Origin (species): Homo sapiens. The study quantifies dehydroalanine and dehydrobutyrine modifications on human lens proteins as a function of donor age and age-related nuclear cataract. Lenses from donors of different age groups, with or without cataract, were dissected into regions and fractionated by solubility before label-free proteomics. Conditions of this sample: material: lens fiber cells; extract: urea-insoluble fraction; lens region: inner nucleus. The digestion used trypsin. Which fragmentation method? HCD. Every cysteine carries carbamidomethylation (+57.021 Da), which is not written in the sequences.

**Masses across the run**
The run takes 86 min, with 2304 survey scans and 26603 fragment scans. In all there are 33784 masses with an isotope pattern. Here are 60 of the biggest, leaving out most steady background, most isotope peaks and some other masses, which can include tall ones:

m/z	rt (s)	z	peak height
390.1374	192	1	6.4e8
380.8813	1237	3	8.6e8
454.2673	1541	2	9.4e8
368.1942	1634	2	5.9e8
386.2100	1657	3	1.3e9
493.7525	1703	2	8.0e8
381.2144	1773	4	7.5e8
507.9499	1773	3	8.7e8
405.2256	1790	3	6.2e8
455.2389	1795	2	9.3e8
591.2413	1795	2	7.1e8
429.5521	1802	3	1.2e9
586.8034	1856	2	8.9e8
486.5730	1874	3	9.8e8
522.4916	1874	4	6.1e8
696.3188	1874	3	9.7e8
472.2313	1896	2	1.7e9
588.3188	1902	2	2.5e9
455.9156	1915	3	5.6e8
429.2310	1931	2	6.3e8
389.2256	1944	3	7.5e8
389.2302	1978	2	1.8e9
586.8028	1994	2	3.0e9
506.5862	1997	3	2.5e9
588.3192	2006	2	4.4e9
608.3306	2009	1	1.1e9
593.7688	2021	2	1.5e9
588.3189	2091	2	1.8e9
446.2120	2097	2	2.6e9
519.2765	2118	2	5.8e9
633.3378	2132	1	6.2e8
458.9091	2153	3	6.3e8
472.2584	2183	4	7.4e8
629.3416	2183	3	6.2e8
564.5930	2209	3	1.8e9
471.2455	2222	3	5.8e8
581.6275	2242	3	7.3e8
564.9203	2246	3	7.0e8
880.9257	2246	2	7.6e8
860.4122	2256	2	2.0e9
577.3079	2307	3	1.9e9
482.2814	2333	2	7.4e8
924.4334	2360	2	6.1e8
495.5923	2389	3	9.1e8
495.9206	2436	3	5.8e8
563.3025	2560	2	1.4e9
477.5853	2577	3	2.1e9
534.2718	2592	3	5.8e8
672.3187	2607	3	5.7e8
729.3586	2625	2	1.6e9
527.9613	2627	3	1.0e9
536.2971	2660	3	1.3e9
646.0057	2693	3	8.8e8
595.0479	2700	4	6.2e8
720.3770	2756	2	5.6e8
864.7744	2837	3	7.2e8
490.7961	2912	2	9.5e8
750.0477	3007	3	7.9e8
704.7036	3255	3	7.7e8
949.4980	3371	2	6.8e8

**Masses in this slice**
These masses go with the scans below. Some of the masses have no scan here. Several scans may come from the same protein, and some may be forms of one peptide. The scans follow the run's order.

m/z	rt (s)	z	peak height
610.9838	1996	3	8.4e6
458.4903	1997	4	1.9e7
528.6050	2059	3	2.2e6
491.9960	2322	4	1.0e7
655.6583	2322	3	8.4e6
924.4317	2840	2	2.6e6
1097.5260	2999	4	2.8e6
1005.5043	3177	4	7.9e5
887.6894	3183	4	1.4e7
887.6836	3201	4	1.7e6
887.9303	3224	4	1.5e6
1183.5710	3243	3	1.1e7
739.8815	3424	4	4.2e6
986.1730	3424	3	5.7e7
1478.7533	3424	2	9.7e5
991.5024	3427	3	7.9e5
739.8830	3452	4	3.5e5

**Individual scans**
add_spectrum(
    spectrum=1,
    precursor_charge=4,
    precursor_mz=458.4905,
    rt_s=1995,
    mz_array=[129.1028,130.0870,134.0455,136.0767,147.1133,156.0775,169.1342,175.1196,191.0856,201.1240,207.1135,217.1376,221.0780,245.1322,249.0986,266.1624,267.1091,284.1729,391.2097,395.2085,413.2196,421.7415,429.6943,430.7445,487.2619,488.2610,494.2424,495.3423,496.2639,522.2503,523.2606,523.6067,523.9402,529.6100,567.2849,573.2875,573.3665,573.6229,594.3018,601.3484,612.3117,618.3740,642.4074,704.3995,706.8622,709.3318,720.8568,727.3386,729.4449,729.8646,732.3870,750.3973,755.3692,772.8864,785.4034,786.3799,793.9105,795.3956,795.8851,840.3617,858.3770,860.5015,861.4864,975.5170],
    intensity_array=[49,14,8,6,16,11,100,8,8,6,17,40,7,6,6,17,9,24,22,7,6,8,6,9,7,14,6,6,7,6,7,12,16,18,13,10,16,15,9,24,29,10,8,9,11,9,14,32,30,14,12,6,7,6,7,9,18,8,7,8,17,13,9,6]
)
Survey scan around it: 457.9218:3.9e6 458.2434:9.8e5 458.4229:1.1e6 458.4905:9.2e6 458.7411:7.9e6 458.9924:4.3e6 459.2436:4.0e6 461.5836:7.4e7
Interpretation: LMSFRPIKMDAQEHK (almost certain)
Peak annotations: 129.1028 is y_1-H2O | 130.0870 is y_1-NH3 | 147.1133 is y_1 | 207.1135 is y_3++ | 217.1376 is a_2 | 245.1322 is b_2 | 266.1624 is y_2-H2O | 284.1729 is y_2 | 391.2097 is internal SFR | 395.2085 is y_3-H2O | 413.2196 is y_3 | 429.6943 is y_7++ | 488.2610 is internal SFRP | 495.3423 is internal RPIK | 522.2503 is internal MSFR | 523.2606 is y_4-H2O | 529.6100 is y_13+++ | 573.2875 is y_14+++ | 573.6229 is y_14+++ M+1 | 594.3018 is y_5-H2O | 612.3117 is y_5 | 709.3318 is y_6-H2O | 727.3386 is y_6 | 732.3870 is b_6 | 750.3973 is y_12++ | 785.4034 is y_13-NH3++ | 793.9105 is y_13++ | 840.3617 is y_7-H2O | 858.3770 is y_7

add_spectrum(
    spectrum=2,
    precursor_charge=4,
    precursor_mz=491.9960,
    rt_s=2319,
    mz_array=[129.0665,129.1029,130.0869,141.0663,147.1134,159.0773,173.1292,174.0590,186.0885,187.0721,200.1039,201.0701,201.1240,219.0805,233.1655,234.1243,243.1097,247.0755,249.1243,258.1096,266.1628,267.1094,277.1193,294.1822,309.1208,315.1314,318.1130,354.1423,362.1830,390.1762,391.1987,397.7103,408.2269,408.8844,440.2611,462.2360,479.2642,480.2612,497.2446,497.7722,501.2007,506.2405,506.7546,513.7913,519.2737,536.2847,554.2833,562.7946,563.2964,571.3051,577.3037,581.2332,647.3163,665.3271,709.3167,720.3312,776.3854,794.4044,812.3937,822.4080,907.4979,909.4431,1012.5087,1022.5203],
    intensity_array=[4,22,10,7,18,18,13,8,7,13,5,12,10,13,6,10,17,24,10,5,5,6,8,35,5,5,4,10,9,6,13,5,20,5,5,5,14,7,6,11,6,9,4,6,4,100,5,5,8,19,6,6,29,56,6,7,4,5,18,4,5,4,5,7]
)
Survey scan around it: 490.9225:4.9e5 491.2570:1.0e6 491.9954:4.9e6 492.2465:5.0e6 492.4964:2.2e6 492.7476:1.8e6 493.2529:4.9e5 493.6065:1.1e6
Interpretation: MDAQEHKISLFEGANFK (almost certain)
Peak annotations: 129.0665 is internal GA | 129.1029 is y_1-H2O | 130.0869 is y_1-NH3 | 147.1134 is y_1 | 159.0773 is internal DA-CO | 173.1292 is internal IS-CO | 186.0885 is internal AN | 187.0721 is internal DA | 200.1039 is internal AQ | 201.1240 is internal IS | 219.0805 is a_2 | 243.1097 is internal GAN | 247.0755 is b_2 | 249.1243 is internal FE-CO | 258.1096 is internal QE | 266.1628 is internal HK | 267.1094 is internal EH | 277.1193 is internal FE | 294.1822 is y_2 | 315.1314 is internal DAQ | 318.1130 is b_3 | 390.1762 is internal GANF | 391.1987 is y_3-NH3 | 408.2269 is y_3 | 462.2360 is y_4-NH3 | 479.2642 is y_4 | 506.7546 is y_9++ | 536.2847 is y_5 | 563.2964 is y_10++ | 647.3163 is y_6-H2O | 665.3271 is y_6 | 812.3937 is y_7 | 1012.5087 is y_9

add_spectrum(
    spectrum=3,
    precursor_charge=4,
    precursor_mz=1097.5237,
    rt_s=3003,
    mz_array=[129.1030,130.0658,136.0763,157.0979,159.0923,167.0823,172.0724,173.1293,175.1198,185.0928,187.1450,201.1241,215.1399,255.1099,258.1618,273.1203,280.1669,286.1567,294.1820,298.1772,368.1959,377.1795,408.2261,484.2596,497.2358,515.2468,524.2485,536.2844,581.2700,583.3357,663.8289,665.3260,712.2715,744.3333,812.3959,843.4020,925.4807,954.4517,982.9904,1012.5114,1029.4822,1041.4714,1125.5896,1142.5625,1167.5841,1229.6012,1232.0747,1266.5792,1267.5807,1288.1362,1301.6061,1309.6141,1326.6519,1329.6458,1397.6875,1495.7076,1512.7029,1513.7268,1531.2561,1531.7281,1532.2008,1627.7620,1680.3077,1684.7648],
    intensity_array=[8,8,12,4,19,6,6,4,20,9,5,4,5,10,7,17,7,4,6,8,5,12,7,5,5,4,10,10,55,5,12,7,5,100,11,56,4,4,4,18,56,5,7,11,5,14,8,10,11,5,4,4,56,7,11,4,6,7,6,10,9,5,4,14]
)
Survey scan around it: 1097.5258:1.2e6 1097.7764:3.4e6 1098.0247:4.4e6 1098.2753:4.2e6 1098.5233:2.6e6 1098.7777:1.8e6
Interpretation: MDAQ(+0.98)EHKISLFEGANFKGNTIEIQGDDAPSLWVYGFSDR (less likely); or MDAQEHKISLFEGANFKGN(+0.98)TIEIQGDDAPSLWVYGFSDR (less likely); or MDAQEHKISLFEGAN(+0.98)FKGNTIEIQGDDAPSLWVYGFSDR (less likely)
Peak annotations (first sequence): 136.0763 is imm Y | 157.0979 is internal PS-CO | 159.0923 is imm W | 167.0823 is internal PS-H2O | 172.0724 is internal GN | 173.1293 is internal IS-CO | 175.1198 is y_1 | 185.0928 is internal PS | 187.1450 is internal TI-CO | 201.1241 is internal IS | 215.1399 is internal TI | 258.1618 is internal WV-CO | 273.1203 is y_2-NH3 | 280.1669 is internal PSL-H2O | 286.1567 is internal WV | 298.1772 is internal PSL | 377.1795 is y_3 | 484.2596 is internal PSLW | 515.2468 is y_8++ | 524.2485 is y_4 | 581.2700 is y_5 | 663.8289 is y_11++ | 744.3333 is y_6 | 843.4020 is y_7 | 1029.4822 is y_8 | 1041.4714 is b_9 | 1142.5625 is y_9 | 1229.6012 is y_10 | 1288.1362 is b_23++ | 1326.6519 is y_11 | 1397.6875 is y_12 | 1495.7076 is b_27++ | 1684.7648 is y_15

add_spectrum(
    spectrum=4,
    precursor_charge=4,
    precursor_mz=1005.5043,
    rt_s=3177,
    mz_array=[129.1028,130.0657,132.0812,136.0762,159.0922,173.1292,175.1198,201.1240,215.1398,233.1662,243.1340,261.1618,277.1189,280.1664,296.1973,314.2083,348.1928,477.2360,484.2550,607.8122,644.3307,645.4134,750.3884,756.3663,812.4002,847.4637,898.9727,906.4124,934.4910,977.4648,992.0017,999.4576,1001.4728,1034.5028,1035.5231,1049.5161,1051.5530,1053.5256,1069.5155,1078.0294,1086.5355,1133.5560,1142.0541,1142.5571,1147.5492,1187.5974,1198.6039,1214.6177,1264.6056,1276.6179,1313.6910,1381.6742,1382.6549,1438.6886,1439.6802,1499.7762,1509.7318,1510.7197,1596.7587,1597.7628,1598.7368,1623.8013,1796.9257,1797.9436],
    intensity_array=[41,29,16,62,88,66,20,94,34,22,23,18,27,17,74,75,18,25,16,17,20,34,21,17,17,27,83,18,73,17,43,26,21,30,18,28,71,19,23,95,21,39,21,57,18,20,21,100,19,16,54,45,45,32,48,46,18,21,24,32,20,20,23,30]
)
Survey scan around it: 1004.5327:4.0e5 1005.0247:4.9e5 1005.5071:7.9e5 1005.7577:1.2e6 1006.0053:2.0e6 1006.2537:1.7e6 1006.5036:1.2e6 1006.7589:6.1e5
Interpretation: ISLFEGAN(+0.98)FKGN(+0.98)TIEIQGDDAPSLWVYGFSDRVGSVK (more likely than not)
Peak annotations: 129.1028 is y_1-H2O | 136.0762 is imm Y | 159.0922 is imm W | 173.1292 is a_2 | 201.1240 is b_2 | 215.1398 is internal TI | 233.1662 is internal LF-CO | 243.1340 is internal IE | 261.1618 is internal LF | 277.1189 is internal FE | 296.1973 is b_3-H2O | 314.2083 is b_3 | 348.1928 is internal SLF | 477.2360 is internal SLFE | 484.2550 is internal PSLW | 607.8122 is y_11++ | 645.4134 is y_6 | 750.3884 is y_13++ | 812.4002 is b_15++ | 847.4637 is y_8 | 898.9727 is y_16++ | 934.4910 is y_17++ | 992.0017 is y_18++ | 1049.5161 is y_19++ | 1051.5530 is y_10 | 1069.5155 is y_20-NH3++ | 1078.0294 is y_20++ | 1133.5560 is y_21-NH3++ | 1142.0541 is y_21++ | 1142.5571 is y_21++ M+1 | 1198.6039 is y_22++ | 1214.6177 is y_11 | 1313.6910 is y_12 | 1381.6742 is b_13 | 1499.7762 is y_13 | 1623.8013 is b_15 | 1796.9257 is y_16 | 1797.9436 is y_16 M+1

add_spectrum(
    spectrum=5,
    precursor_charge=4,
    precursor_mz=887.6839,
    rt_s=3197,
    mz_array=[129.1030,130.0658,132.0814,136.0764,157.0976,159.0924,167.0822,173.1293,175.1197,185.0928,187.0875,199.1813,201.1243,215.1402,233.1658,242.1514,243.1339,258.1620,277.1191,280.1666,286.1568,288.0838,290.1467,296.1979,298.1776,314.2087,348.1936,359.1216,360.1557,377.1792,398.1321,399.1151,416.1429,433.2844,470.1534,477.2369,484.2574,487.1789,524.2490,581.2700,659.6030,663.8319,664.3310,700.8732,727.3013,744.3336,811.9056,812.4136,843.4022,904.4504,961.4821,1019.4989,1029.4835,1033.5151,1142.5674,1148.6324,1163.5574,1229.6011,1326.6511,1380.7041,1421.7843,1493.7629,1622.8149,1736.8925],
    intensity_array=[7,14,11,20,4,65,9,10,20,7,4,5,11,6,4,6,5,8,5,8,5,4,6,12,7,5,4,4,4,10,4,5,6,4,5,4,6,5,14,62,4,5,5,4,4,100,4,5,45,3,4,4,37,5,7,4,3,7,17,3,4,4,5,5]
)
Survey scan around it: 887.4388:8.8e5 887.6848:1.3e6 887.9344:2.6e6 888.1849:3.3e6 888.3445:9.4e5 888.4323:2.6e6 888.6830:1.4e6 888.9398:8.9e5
Interpretation: ISLFEGANFKGN(+0.98)TIEIQGDDAPSLWVYGFSDR (more likely than not); or ISLFEGAN(+0.98)FKGNTIEIQGDDAPSLWVYGFSDR (less likely)
Peak annotations (first sequence): 136.0764 is imm Y | 157.0976 is internal PS-CO | 159.0924 is imm W | 167.0822 is internal PS-H2O | 173.1293 is a_2 | 175.1197 is y_1 | 185.0928 is internal PS | 201.1243 is b_2 | 215.1402 is internal TI | 242.1514 is internal IQ | 243.1339 is internal IE | 258.1620 is internal WV-CO | 277.1191 is internal FE | 280.1666 is internal PSL-H2O | 286.1568 is internal WV | 288.0838 is internal GDD | 290.1467 is y_2 | 296.1979 is b_3-H2O | 298.1776 is internal PSL | 314.2087 is b_3 | 348.1936 is internal SLF | 359.1216 is internal GDDA | 360.1557 is y_3-NH3 | 377.1792 is y_3 | 416.1429 is internal QGDD | 477.2369 is internal SLFE | 484.2574 is internal PSLW | 524.2490 is y_4 | 581.2700 is y_5 | 663.8319 is y_11++ | 664.3310 is y_11++ M+1 | 727.3013 is y_6-NH3 | 744.3336 is y_6 | 811.9056 is b_15++ | 812.4136 is b_15++ M+1 | 843.4022 is y_7 | 961.4821 is b_9-H2O | 1029.4835 is y_8 | 1142.5674 is y_9 | 1229.6011 is y_10 | 1326.6511 is y_11 | 1493.7629 is b_14 | 1622.8149 is b_15

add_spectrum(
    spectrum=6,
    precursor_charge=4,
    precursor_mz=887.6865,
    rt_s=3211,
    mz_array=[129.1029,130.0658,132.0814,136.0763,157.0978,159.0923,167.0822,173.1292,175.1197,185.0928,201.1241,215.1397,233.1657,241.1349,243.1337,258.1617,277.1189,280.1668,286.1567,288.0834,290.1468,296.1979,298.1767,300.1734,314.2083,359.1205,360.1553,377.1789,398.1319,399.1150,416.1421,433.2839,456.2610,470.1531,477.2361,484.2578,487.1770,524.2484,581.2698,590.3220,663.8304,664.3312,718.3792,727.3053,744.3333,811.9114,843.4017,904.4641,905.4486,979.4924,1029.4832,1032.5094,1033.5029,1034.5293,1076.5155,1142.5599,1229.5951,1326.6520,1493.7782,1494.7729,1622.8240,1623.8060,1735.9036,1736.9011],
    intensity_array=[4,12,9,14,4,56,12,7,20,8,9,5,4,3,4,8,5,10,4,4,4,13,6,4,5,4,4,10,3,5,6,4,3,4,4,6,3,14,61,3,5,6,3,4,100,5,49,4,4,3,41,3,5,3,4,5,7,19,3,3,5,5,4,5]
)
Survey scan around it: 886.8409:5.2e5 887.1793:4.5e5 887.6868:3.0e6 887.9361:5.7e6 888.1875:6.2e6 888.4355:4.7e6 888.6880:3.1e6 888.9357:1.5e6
Interpretation: ISLFEGANFKGN(+0.98)TIEIQGDDAPSLWVYGFSDR (more likely than not); or ISLFEGAN(+0.98)FKGNTIEIQGDDAPSLWVYGFSDR (less likely)
Peak annotations (first sequence): 136.0763 is imm Y | 157.0978 is internal PS-CO | 159.0923 is imm W | 167.0822 is internal PS-H2O | 173.1292 is a_2 | 175.1197 is y_1 | 185.0928 is internal PS | 201.1241 is b_2 | 215.1397 is internal TI | 243.1337 is internal IE | 258.1617 is internal WV-CO | 277.1189 is internal FE | 280.1668 is internal PSL-H2O | 286.1567 is internal WV | 288.0834 is internal GDD | 290.1468 is y_2 | 296.1979 is b_3-H2O | 298.1767 is internal PSL | 300.1734 is internal LW | 314.2083 is b_3 | 359.1205 is internal GDDA | 360.1553 is y_3-NH3 | 377.1789 is y_3 | 416.1421 is internal QGDD | 477.2361 is internal SLFE | 484.2578 is internal PSLW | 524.2484 is y_4 | 581.2698 is y_5 | 590.3220 is b_5 | 663.8304 is y_11++ | 664.3312 is y_11++ M+1 | 718.3792 is b_7 | 727.3053 is y_6-NH3 | 744.3333 is y_6 | 811.9114 is b_15++ | 843.4017 is y_7 | 979.4924 is b_9 | 1029.4832 is y_8 | 1142.5599 is y_9 | 1229.5951 is y_10 | 1326.6520 is y_11 | 1493.7782 is b_14 | 1494.7729 is b_14 M+1 | 1622.8240 is b_15 | 1735.9036 is b_16 | 1736.9011 is b_16 M+1

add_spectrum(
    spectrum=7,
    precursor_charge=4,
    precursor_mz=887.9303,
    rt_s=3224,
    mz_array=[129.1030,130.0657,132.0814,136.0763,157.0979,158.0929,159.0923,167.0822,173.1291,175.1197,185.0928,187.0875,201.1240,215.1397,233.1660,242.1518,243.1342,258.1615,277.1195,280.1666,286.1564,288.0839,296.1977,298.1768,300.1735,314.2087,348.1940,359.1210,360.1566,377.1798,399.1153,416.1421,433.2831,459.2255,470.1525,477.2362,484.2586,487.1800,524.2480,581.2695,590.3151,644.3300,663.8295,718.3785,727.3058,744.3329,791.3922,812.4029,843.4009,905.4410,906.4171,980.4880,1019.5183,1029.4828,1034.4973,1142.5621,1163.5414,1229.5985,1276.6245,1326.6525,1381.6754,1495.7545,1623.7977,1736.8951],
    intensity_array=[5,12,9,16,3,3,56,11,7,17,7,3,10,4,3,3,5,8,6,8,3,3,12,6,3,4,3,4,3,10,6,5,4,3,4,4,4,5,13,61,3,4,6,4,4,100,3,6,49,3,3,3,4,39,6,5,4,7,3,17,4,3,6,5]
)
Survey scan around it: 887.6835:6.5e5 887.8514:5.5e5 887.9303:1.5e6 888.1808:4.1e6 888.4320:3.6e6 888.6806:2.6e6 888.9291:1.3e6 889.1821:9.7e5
Interpretation: ISLFEGAN(+0.98)FKGN(+0.98)TIEIQGDDAPSLWVYGFSDR (highly likely)
Peak annotations: 136.0763 is imm Y | 157.0979 is internal PS-CO | 158.0929 is y_1-NH3 | 159.0923 is imm W | 167.0822 is internal PS-H2O | 173.1291 is a_2 | 175.1197 is y_1 | 185.0928 is internal PS | 201.1240 is b_2 | 215.1397 is internal TI | 242.1518 is internal IQ | 243.1342 is internal IE | 258.1615 is internal WV-CO | 277.1195 is internal FE | 280.1666 is internal PSL-H2O | 286.1564 is internal WV | 288.0839 is internal GDD | 296.1977 is b_3-H2O | 298.1768 is internal PSL | 300.1735 is internal LW | 314.2087 is b_3 | 348.1940 is internal SLF | 359.1210 is internal GDDA | 360.1566 is y_3-NH3 | 377.1798 is y_3 | 416.1421 is internal QGDD | 477.2362 is internal SLFE | 484.2586 is internal PSLW | 524.2480 is y_4 | 581.2695 is y_5 | 590.3151 is b_5 | 663.8295 is y_11++ | 718.3785 is b_7 | 727.3058 is y_6-NH3 | 744.3329 is y_6 | 812.4029 is b_15++ | 843.4009 is y_7 | 1029.4828 is y_8 | 1142.5621 is y_9 | 1229.5985 is y_10 | 1326.6525 is y_11 | 1381.6754 is b_13 | 1623.7977 is b_15 | 1736.8951 is b_16

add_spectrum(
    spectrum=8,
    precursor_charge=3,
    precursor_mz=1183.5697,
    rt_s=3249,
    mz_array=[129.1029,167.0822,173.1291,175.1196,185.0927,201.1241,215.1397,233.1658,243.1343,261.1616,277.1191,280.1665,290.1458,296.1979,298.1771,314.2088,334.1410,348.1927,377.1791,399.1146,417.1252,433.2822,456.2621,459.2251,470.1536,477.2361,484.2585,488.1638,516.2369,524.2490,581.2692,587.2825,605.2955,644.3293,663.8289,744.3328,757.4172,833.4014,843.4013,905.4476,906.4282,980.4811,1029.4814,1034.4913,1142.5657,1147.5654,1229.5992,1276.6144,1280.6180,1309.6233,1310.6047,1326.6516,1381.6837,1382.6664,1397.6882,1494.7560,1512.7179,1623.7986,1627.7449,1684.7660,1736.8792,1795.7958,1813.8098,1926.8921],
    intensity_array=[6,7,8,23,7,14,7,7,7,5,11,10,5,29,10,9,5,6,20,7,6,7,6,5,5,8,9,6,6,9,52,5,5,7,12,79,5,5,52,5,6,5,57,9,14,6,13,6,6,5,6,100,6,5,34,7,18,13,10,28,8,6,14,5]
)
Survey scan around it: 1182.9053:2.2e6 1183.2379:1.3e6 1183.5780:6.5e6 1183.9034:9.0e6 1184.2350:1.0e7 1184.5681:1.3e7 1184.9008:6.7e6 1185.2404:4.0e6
Same neutral mass as scan 7, at another charge and at about the same time. Shared peaks include scan 7's y_5, y_6, y_7, y_8, y_9, y_10, y_11 and y_11++.
Interpretation: ISLFEGAN(+0.98)FKGN(+0.98)TIEIQGDDAPSLWVYGFSDR (highly likely)
Peak annotations: 167.0822 is internal PS-H2O | 173.1291 is a_2 | 175.1196 is y_1 | 185.0927 is internal PS | 201.1241 is b_2 | 215.1397 is internal TI | 233.1658 is internal LF-CO | 243.1343 is internal IE | 261.1616 is internal LF | 277.1191 is internal FE | 280.1665 is internal PSL-H2O | 290.1458 is y_2 | 296.1979 is b_3-H2O | 298.1771 is internal PSL | 314.2088 is b_3 | 334.1410 is internal FEG | 348.1927 is internal SLF | 377.1791 is y_3 | 477.2361 is internal SLFE | 484.2585 is internal PSLW | 524.2490 is y_4 | 581.2692 is y_5 | 663.8289 is y_11++ | 744.3328 is y_6 | 833.4014 is b_8 | 843.4013 is y_7 | 980.4811 is b_9 | 1029.4814 is y_8 | 1142.5657 is y_9 | 1229.5992 is y_10 | 1276.6144 is y_23-NH3++ | 1280.6180 is b_12 | 1309.6233 is y_11-NH3 | 1326.6516 is y_11 | 1397.6882 is y_12 | 1494.7560 is b_14 | 1512.7179 is y_13 | 1623.7986 is b_15 | 1627.7449 is y_14 | 1684.7660 is y_15 | 1736.8792 is b_16 | 1795.7958 is y_16-NH3

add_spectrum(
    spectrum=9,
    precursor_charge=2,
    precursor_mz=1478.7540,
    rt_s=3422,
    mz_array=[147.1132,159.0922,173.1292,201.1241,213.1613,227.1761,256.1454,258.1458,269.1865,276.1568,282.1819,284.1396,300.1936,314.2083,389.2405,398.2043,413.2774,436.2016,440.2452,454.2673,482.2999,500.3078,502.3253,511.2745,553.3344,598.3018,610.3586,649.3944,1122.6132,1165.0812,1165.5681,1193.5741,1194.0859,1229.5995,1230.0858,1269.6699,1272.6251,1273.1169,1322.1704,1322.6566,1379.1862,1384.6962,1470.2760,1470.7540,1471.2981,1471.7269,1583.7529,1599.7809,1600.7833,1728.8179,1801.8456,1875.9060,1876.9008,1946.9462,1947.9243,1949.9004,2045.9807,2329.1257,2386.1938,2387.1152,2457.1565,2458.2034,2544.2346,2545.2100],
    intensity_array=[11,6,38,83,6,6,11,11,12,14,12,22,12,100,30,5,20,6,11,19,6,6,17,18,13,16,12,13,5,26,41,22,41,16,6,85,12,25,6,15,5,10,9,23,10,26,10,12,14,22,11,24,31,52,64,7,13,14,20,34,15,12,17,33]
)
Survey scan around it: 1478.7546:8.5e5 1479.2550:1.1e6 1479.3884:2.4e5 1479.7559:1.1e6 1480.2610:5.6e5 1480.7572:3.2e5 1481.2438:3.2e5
Interpretation: SIIVSAGPWVAFEQSN(+0.98)FRGEMFILEK (almost certain)
Peak annotations: 147.1132 is y_1 | 159.0922 is imm W | 173.1292 is a_2 | 201.1241 is b_2 | 213.1613 is internal IV | 227.1761 is internal II | 256.1454 is internal PW-CO | 258.1458 is y_2-H2O | 276.1568 is y_2 | 282.1819 is internal IVS-H2O | 284.1396 is internal PW | 300.1936 is internal IVS | 314.2083 is b_3 | 389.2405 is y_3 | 413.2774 is b_4 | 482.2999 is b_5-H2O | 500.3078 is b_5 | 502.3253 is y_4 | 553.3344 is b_6-H2O | 610.3586 is b_7-H2O | 649.3944 is y_5 | 1122.6132 is y_9 | 1165.0812 is y_19++ | 1193.5741 is y_20++ | 1194.0859 is y_20++ M+1 | 1269.6699 is y_10 | 1272.6251 is y_22++ | 1273.1169 is y_22++ M+1 | 1322.1704 is y_23++ | 1384.6962 is y_11 | 1471.7269 is y_12 | 1599.7809 is y_13 | 1600.7833 is y_13 M+1 | 1728.8179 is y_14 | 1875.9060 is y_15 | 1876.9008 is y_15 M+1 | 1946.9462 is y_16 | 2045.9807 is y_17 | 2329.1257 is y_19 | 2386.1938 is y_20 | 2457.1565 is y_21 | 2544.2346 is y_22

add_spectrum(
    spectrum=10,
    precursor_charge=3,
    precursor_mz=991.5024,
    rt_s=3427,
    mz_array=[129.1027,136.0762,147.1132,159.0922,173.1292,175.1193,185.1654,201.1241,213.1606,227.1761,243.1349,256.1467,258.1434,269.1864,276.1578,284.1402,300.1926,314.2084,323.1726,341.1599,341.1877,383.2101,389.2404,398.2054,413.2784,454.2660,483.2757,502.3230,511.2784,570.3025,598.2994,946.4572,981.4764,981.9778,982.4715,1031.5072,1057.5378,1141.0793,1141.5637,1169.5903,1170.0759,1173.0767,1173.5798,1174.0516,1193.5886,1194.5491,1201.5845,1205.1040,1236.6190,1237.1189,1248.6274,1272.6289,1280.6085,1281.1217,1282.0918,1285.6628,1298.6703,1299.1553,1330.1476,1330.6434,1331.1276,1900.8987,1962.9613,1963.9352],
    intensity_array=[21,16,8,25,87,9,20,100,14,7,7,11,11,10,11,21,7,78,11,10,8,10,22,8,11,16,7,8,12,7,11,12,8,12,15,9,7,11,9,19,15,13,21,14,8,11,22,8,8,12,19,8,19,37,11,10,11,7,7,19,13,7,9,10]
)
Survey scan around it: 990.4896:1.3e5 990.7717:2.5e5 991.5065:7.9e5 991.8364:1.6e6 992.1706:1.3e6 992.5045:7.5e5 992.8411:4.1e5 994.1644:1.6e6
Against scan 9, the neutral mass is about 15.99 Da heavier. Shared peaks include scan 9's b_2, b_3, b_4, y_1, y_2, y_3 and y_4. Shifted by that mass, divided by the ion's charge: scan 9's y_10 to 1285.6628, y_16 to 1962.9613, y_19++ to 1173.0767, y_20++ to 1201.5845, y_22++ to 1280.6085.
Interpretation: SIIVSAGPWVAFEQSN(+0.98)FRGEM(+15.99)FILEK (about even); or SIIVSAGPWVAFEQ(+0.98)SNFRGEM(+15.99)FILEK (less likely)
Peak annotations (first sequence): 129.1027 is y_1-H2O | 147.1132 is y_1 | 159.0922 is imm W | 173.1292 is a_2 | 185.1654 is internal IV-CO | 201.1241 is b_2 | 213.1606 is internal IV | 227.1761 is internal II | 243.1349 is internal LE | 256.1467 is internal PW-CO | 258.1434 is y_2-H2O | 276.1578 is y_2 | 284.1402 is internal PW | 300.1926 is internal IVS | 314.2084 is b_3 | 341.1599 is internal GPW | 383.2101 is internal PWV | 389.2404 is y_3 | 413.2784 is b_4 | 502.3230 is y_4 | 946.4572 is y_15++ | 981.9778 is y_16++ | 982.4715 is y_16++ M+1 | 1031.5072 is y_17++ | 1141.0793 is y_19-CH4SO++ | 1169.5903 is y_20-CH4SO++ | 1173.0767 is y_19++ | 1173.5798 is y_19++ M+1 | 1201.5845 is y_20++ | 1205.1040 is y_21-CH4SO++ | 1237.1189 is y_21++ | 1248.6274 is y_22-CH4SO++ | 1280.6085 is y_22++ | 1285.6628 is y_10 | 1330.1476 is y_23++ | 1330.6434 is y_23++ M+1 | 1962.9613 is y_16

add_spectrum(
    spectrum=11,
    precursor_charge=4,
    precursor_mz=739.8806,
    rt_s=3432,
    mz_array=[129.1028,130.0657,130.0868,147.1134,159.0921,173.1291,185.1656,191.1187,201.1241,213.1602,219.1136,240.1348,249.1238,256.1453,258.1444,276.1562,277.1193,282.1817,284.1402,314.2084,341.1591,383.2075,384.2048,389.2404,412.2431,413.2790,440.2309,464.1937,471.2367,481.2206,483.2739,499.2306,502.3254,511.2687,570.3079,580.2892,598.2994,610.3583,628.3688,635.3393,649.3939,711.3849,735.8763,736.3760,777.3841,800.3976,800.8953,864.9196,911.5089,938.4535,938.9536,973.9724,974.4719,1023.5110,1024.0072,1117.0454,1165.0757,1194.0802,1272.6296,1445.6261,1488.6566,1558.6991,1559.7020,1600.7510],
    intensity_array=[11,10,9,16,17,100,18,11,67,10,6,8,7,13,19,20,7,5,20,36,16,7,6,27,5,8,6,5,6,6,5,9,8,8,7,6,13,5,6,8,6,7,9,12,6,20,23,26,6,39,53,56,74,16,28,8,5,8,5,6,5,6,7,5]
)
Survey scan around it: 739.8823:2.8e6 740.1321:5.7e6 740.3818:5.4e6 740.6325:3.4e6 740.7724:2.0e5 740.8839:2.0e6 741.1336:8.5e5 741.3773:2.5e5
The same neutral mass as scan 9, at another charge and at about the same time. A modification may sit on another residue here, which would move the fragments between the two sites. Shared peaks include scan 9's b_4, y_1, y_2, y_3, y_4, y_5, y_19++ and y_22++.
Interpretation: SIIVSAGPWVAFEQ(+0.98)SNFRGEMFILEK (about even); or SIIVSAGPWVAFEQSN(+0.98)FRGEMFILEK (about even)
Peak annotations (first sequence): 129.1028 is y_1-H2O | 130.0868 is y_1-NH3 | 147.1134 is y_1 | 159.0921 is imm W | 173.1291 is a_2 | 185.1656 is internal IV-CO | 191.1187 is internal AF-CO | 201.1241 is b_2 | 213.1602 is internal IV | 219.1136 is internal AF | 249.1238 is internal FE-CO | 256.1453 is internal PW-CO | 258.1444 is y_2-H2O | 276.1562 is y_2 | 277.1193 is internal FE | 284.1402 is internal PW | 314.2084 is b_3 | 341.1591 is internal GPW | 383.2075 is internal PWV | 389.2404 is y_3 | 413.2790 is b_4 | 440.2309 is internal GPWV | 502.3254 is y_4 | 610.3583 is b_7-H2O | 628.3688 is b_7 | 635.3393 is y_10++ | 649.3939 is y_5 | 735.8763 is y_12++ | 736.3760 is y_12++ M+1 | 800.3976 is y_13++ | 800.8953 is y_13++ M+1 | 864.9196 is y_14++ | 911.5089 is b_9 | 938.4535 is y_15++ | 938.9536 is y_15++ M+1 | 973.9724 is y_16++ | 974.4719 is y_16++ M+1 | 1023.5110 is y_17++ | 1024.0072 is y_17++ M+1 | 1165.0757 is y_19++ | 1272.6296 is y_22++

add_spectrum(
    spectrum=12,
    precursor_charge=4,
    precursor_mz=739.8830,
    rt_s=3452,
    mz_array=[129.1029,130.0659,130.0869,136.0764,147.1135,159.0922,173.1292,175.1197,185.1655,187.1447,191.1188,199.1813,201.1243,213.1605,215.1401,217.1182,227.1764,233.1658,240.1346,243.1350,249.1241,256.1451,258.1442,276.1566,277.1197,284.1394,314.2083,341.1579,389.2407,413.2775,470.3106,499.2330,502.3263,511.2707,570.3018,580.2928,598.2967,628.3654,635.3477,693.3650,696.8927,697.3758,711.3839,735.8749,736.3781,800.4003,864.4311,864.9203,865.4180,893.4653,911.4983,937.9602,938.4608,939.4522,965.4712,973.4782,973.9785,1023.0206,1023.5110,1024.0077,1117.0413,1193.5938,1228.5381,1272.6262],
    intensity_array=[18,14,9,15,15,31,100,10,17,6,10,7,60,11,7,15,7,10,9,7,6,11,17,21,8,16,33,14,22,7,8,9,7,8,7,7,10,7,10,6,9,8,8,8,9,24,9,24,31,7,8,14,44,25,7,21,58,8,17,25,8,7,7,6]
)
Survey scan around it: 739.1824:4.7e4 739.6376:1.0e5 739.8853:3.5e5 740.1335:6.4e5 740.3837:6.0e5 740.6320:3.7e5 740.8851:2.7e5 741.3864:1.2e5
Interpretation: SIIVSAGPWVAFEQ(+0.98)SNFRGEMFILEK (about even); or SIIVSAGPWVAFEQSN(+0.98)FRGEMFILEK (about even)
Peak annotations (first sequence): 129.1029 is y_1-H2O | 130.0659 is y_2-NH3++ | 130.0869 is y_1-NH3 | 147.1135 is y_1 | 159.0922 is imm W | 173.1292 is a_2 | 185.1655 is internal IV-CO | 199.1813 is internal II-CO | 201.1243 is b_2 | 213.1605 is internal IV | 215.1401 is internal LE-CO | 227.1764 is internal II | 243.1350 is internal LE | 249.1241 is internal FE-CO | 256.1451 is internal PW-CO | 258.1442 is y_2-H2O | 276.1566 is y_2 | 277.1197 is internal FE | 284.1394 is internal PW | 314.2083 is b_3 | 389.2407 is y_3 | 413.2775 is b_4 | 502.3263 is y_4 | 628.3654 is b_7 | 635.3477 is y_10++ | 735.8749 is y_12++ | 736.3781 is y_12++ M+1 | 800.4003 is y_13++ | 864.9203 is y_14++ | 865.4180 is y_14++ M+1 | 911.4983 is b_9 | 938.4608 is y_15++ | 965.4712 is y_16-NH3++ | 973.9785 is y_16++ | 1023.5110 is y_17++ | 1024.0077 is y_17++ M+1 | 1193.5938 is y_20++ | 1272.6262 is y_22++

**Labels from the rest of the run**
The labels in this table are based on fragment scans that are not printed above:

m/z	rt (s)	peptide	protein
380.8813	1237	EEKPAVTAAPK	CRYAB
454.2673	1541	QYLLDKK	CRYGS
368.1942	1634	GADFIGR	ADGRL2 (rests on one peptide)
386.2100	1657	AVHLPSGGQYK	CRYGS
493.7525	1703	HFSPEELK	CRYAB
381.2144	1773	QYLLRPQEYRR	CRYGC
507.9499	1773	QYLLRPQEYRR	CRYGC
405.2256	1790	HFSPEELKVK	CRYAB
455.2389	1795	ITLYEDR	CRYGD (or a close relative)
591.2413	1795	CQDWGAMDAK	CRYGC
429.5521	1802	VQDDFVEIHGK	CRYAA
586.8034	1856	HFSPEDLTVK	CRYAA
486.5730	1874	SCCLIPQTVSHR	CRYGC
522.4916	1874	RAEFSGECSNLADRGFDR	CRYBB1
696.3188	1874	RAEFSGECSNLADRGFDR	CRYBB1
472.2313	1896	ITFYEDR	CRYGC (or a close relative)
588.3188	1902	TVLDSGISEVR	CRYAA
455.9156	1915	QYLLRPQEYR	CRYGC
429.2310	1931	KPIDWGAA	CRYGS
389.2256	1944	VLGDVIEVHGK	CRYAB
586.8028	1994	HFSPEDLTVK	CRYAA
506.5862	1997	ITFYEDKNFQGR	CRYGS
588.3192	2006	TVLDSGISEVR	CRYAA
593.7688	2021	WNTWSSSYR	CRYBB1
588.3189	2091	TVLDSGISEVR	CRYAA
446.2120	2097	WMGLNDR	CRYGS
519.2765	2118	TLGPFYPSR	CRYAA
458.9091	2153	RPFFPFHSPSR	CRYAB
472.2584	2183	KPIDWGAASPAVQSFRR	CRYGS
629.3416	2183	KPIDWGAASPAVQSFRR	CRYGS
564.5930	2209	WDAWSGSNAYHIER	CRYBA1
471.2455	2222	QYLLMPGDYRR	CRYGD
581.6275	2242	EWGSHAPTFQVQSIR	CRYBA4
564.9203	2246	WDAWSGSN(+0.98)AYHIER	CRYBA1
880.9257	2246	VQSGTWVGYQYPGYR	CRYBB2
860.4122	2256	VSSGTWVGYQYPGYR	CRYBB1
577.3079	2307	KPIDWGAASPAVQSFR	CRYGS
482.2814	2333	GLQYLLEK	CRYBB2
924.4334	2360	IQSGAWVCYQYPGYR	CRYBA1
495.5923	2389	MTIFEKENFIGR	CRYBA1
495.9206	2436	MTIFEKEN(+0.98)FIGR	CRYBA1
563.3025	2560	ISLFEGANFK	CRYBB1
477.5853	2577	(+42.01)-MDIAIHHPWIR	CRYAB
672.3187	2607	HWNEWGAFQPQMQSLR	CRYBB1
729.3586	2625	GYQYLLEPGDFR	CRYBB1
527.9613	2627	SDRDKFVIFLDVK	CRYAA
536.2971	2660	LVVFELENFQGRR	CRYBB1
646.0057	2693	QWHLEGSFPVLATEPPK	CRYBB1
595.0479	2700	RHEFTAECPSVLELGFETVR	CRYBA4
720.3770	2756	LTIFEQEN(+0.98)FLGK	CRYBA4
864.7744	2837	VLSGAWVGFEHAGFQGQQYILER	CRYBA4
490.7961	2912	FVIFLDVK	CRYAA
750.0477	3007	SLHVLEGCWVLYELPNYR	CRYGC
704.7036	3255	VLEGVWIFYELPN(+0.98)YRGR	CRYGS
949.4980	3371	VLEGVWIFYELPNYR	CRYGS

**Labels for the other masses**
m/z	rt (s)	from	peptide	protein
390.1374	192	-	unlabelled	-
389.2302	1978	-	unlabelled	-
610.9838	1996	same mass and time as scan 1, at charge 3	LMSFRPIKMDAQEHK	CRYBB1
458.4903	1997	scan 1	LMSFRPIKMDAQEHK	CRYBB1
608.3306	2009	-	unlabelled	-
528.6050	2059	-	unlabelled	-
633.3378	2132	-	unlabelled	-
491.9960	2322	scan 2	MDAQEHKISLFEGANFK	CRYBB1
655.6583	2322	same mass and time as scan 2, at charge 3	MDAQEHKISLFEGANFK	CRYBB1
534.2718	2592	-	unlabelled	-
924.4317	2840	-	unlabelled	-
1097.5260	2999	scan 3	MDAQ(+0.98)EHKISLFEGANFKGNTIEIQGDDAPSLWVYGFSDR (only a guess)	CRYBB1, if the peptide is right
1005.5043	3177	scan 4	ISLFEGAN(+0.98)FKGN(+0.98)TIEIQGDDAPSLWVYGFSDRVGSVK (uncertain)	CRYBB1, if the peptide is right
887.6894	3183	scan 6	ISLFEGANFKGN(+0.98)TIEIQGDDAPSLWVYGFSDR (site uncertain)	CRYBB1
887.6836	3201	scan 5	ISLFEGANFKGN(+0.98)TIEIQGDDAPSLWVYGFSDR (site uncertain)	CRYBB1
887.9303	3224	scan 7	ISLFEGAN(+0.98)FKGN(+0.98)TIEIQGDDAPSLWVYGFSDR	CRYBB1
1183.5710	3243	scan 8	ISLFEGAN(+0.98)FKGN(+0.98)TIEIQGDDAPSLWVYGFSDR	CRYBB1
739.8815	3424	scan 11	SIIVSAGPWVAFEQ(+0.98)SNFRGEMFILEK (site uncertain)	CRYBB1
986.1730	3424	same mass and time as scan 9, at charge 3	SIIVSAGPWVAFEQSN(+0.98)FRGEMFILEK	CRYBB1
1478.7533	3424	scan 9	SIIVSAGPWVAFEQSN(+0.98)FRGEMFILEK	CRYBB1
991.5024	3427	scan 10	SIIVSAGPWVAFEQSN(+0.98)FRGEM(+15.99)FILEK (site uncertain)	CRYBB1
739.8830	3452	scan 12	SIIVSAGPWVAFEQ(+0.98)SNFRGEMFILEK (site uncertain)	CRYBB1

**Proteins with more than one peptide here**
- Scans 1, 2, 5, 6, 7, 8, 9, 10, 11 and 12: 4 peptides of Beta-crystallin B1 (CRYBB1, P53674). These scans cover residues 93-118 and 136-182 of its 252 residues. Scans 3 and 4 may belong here too.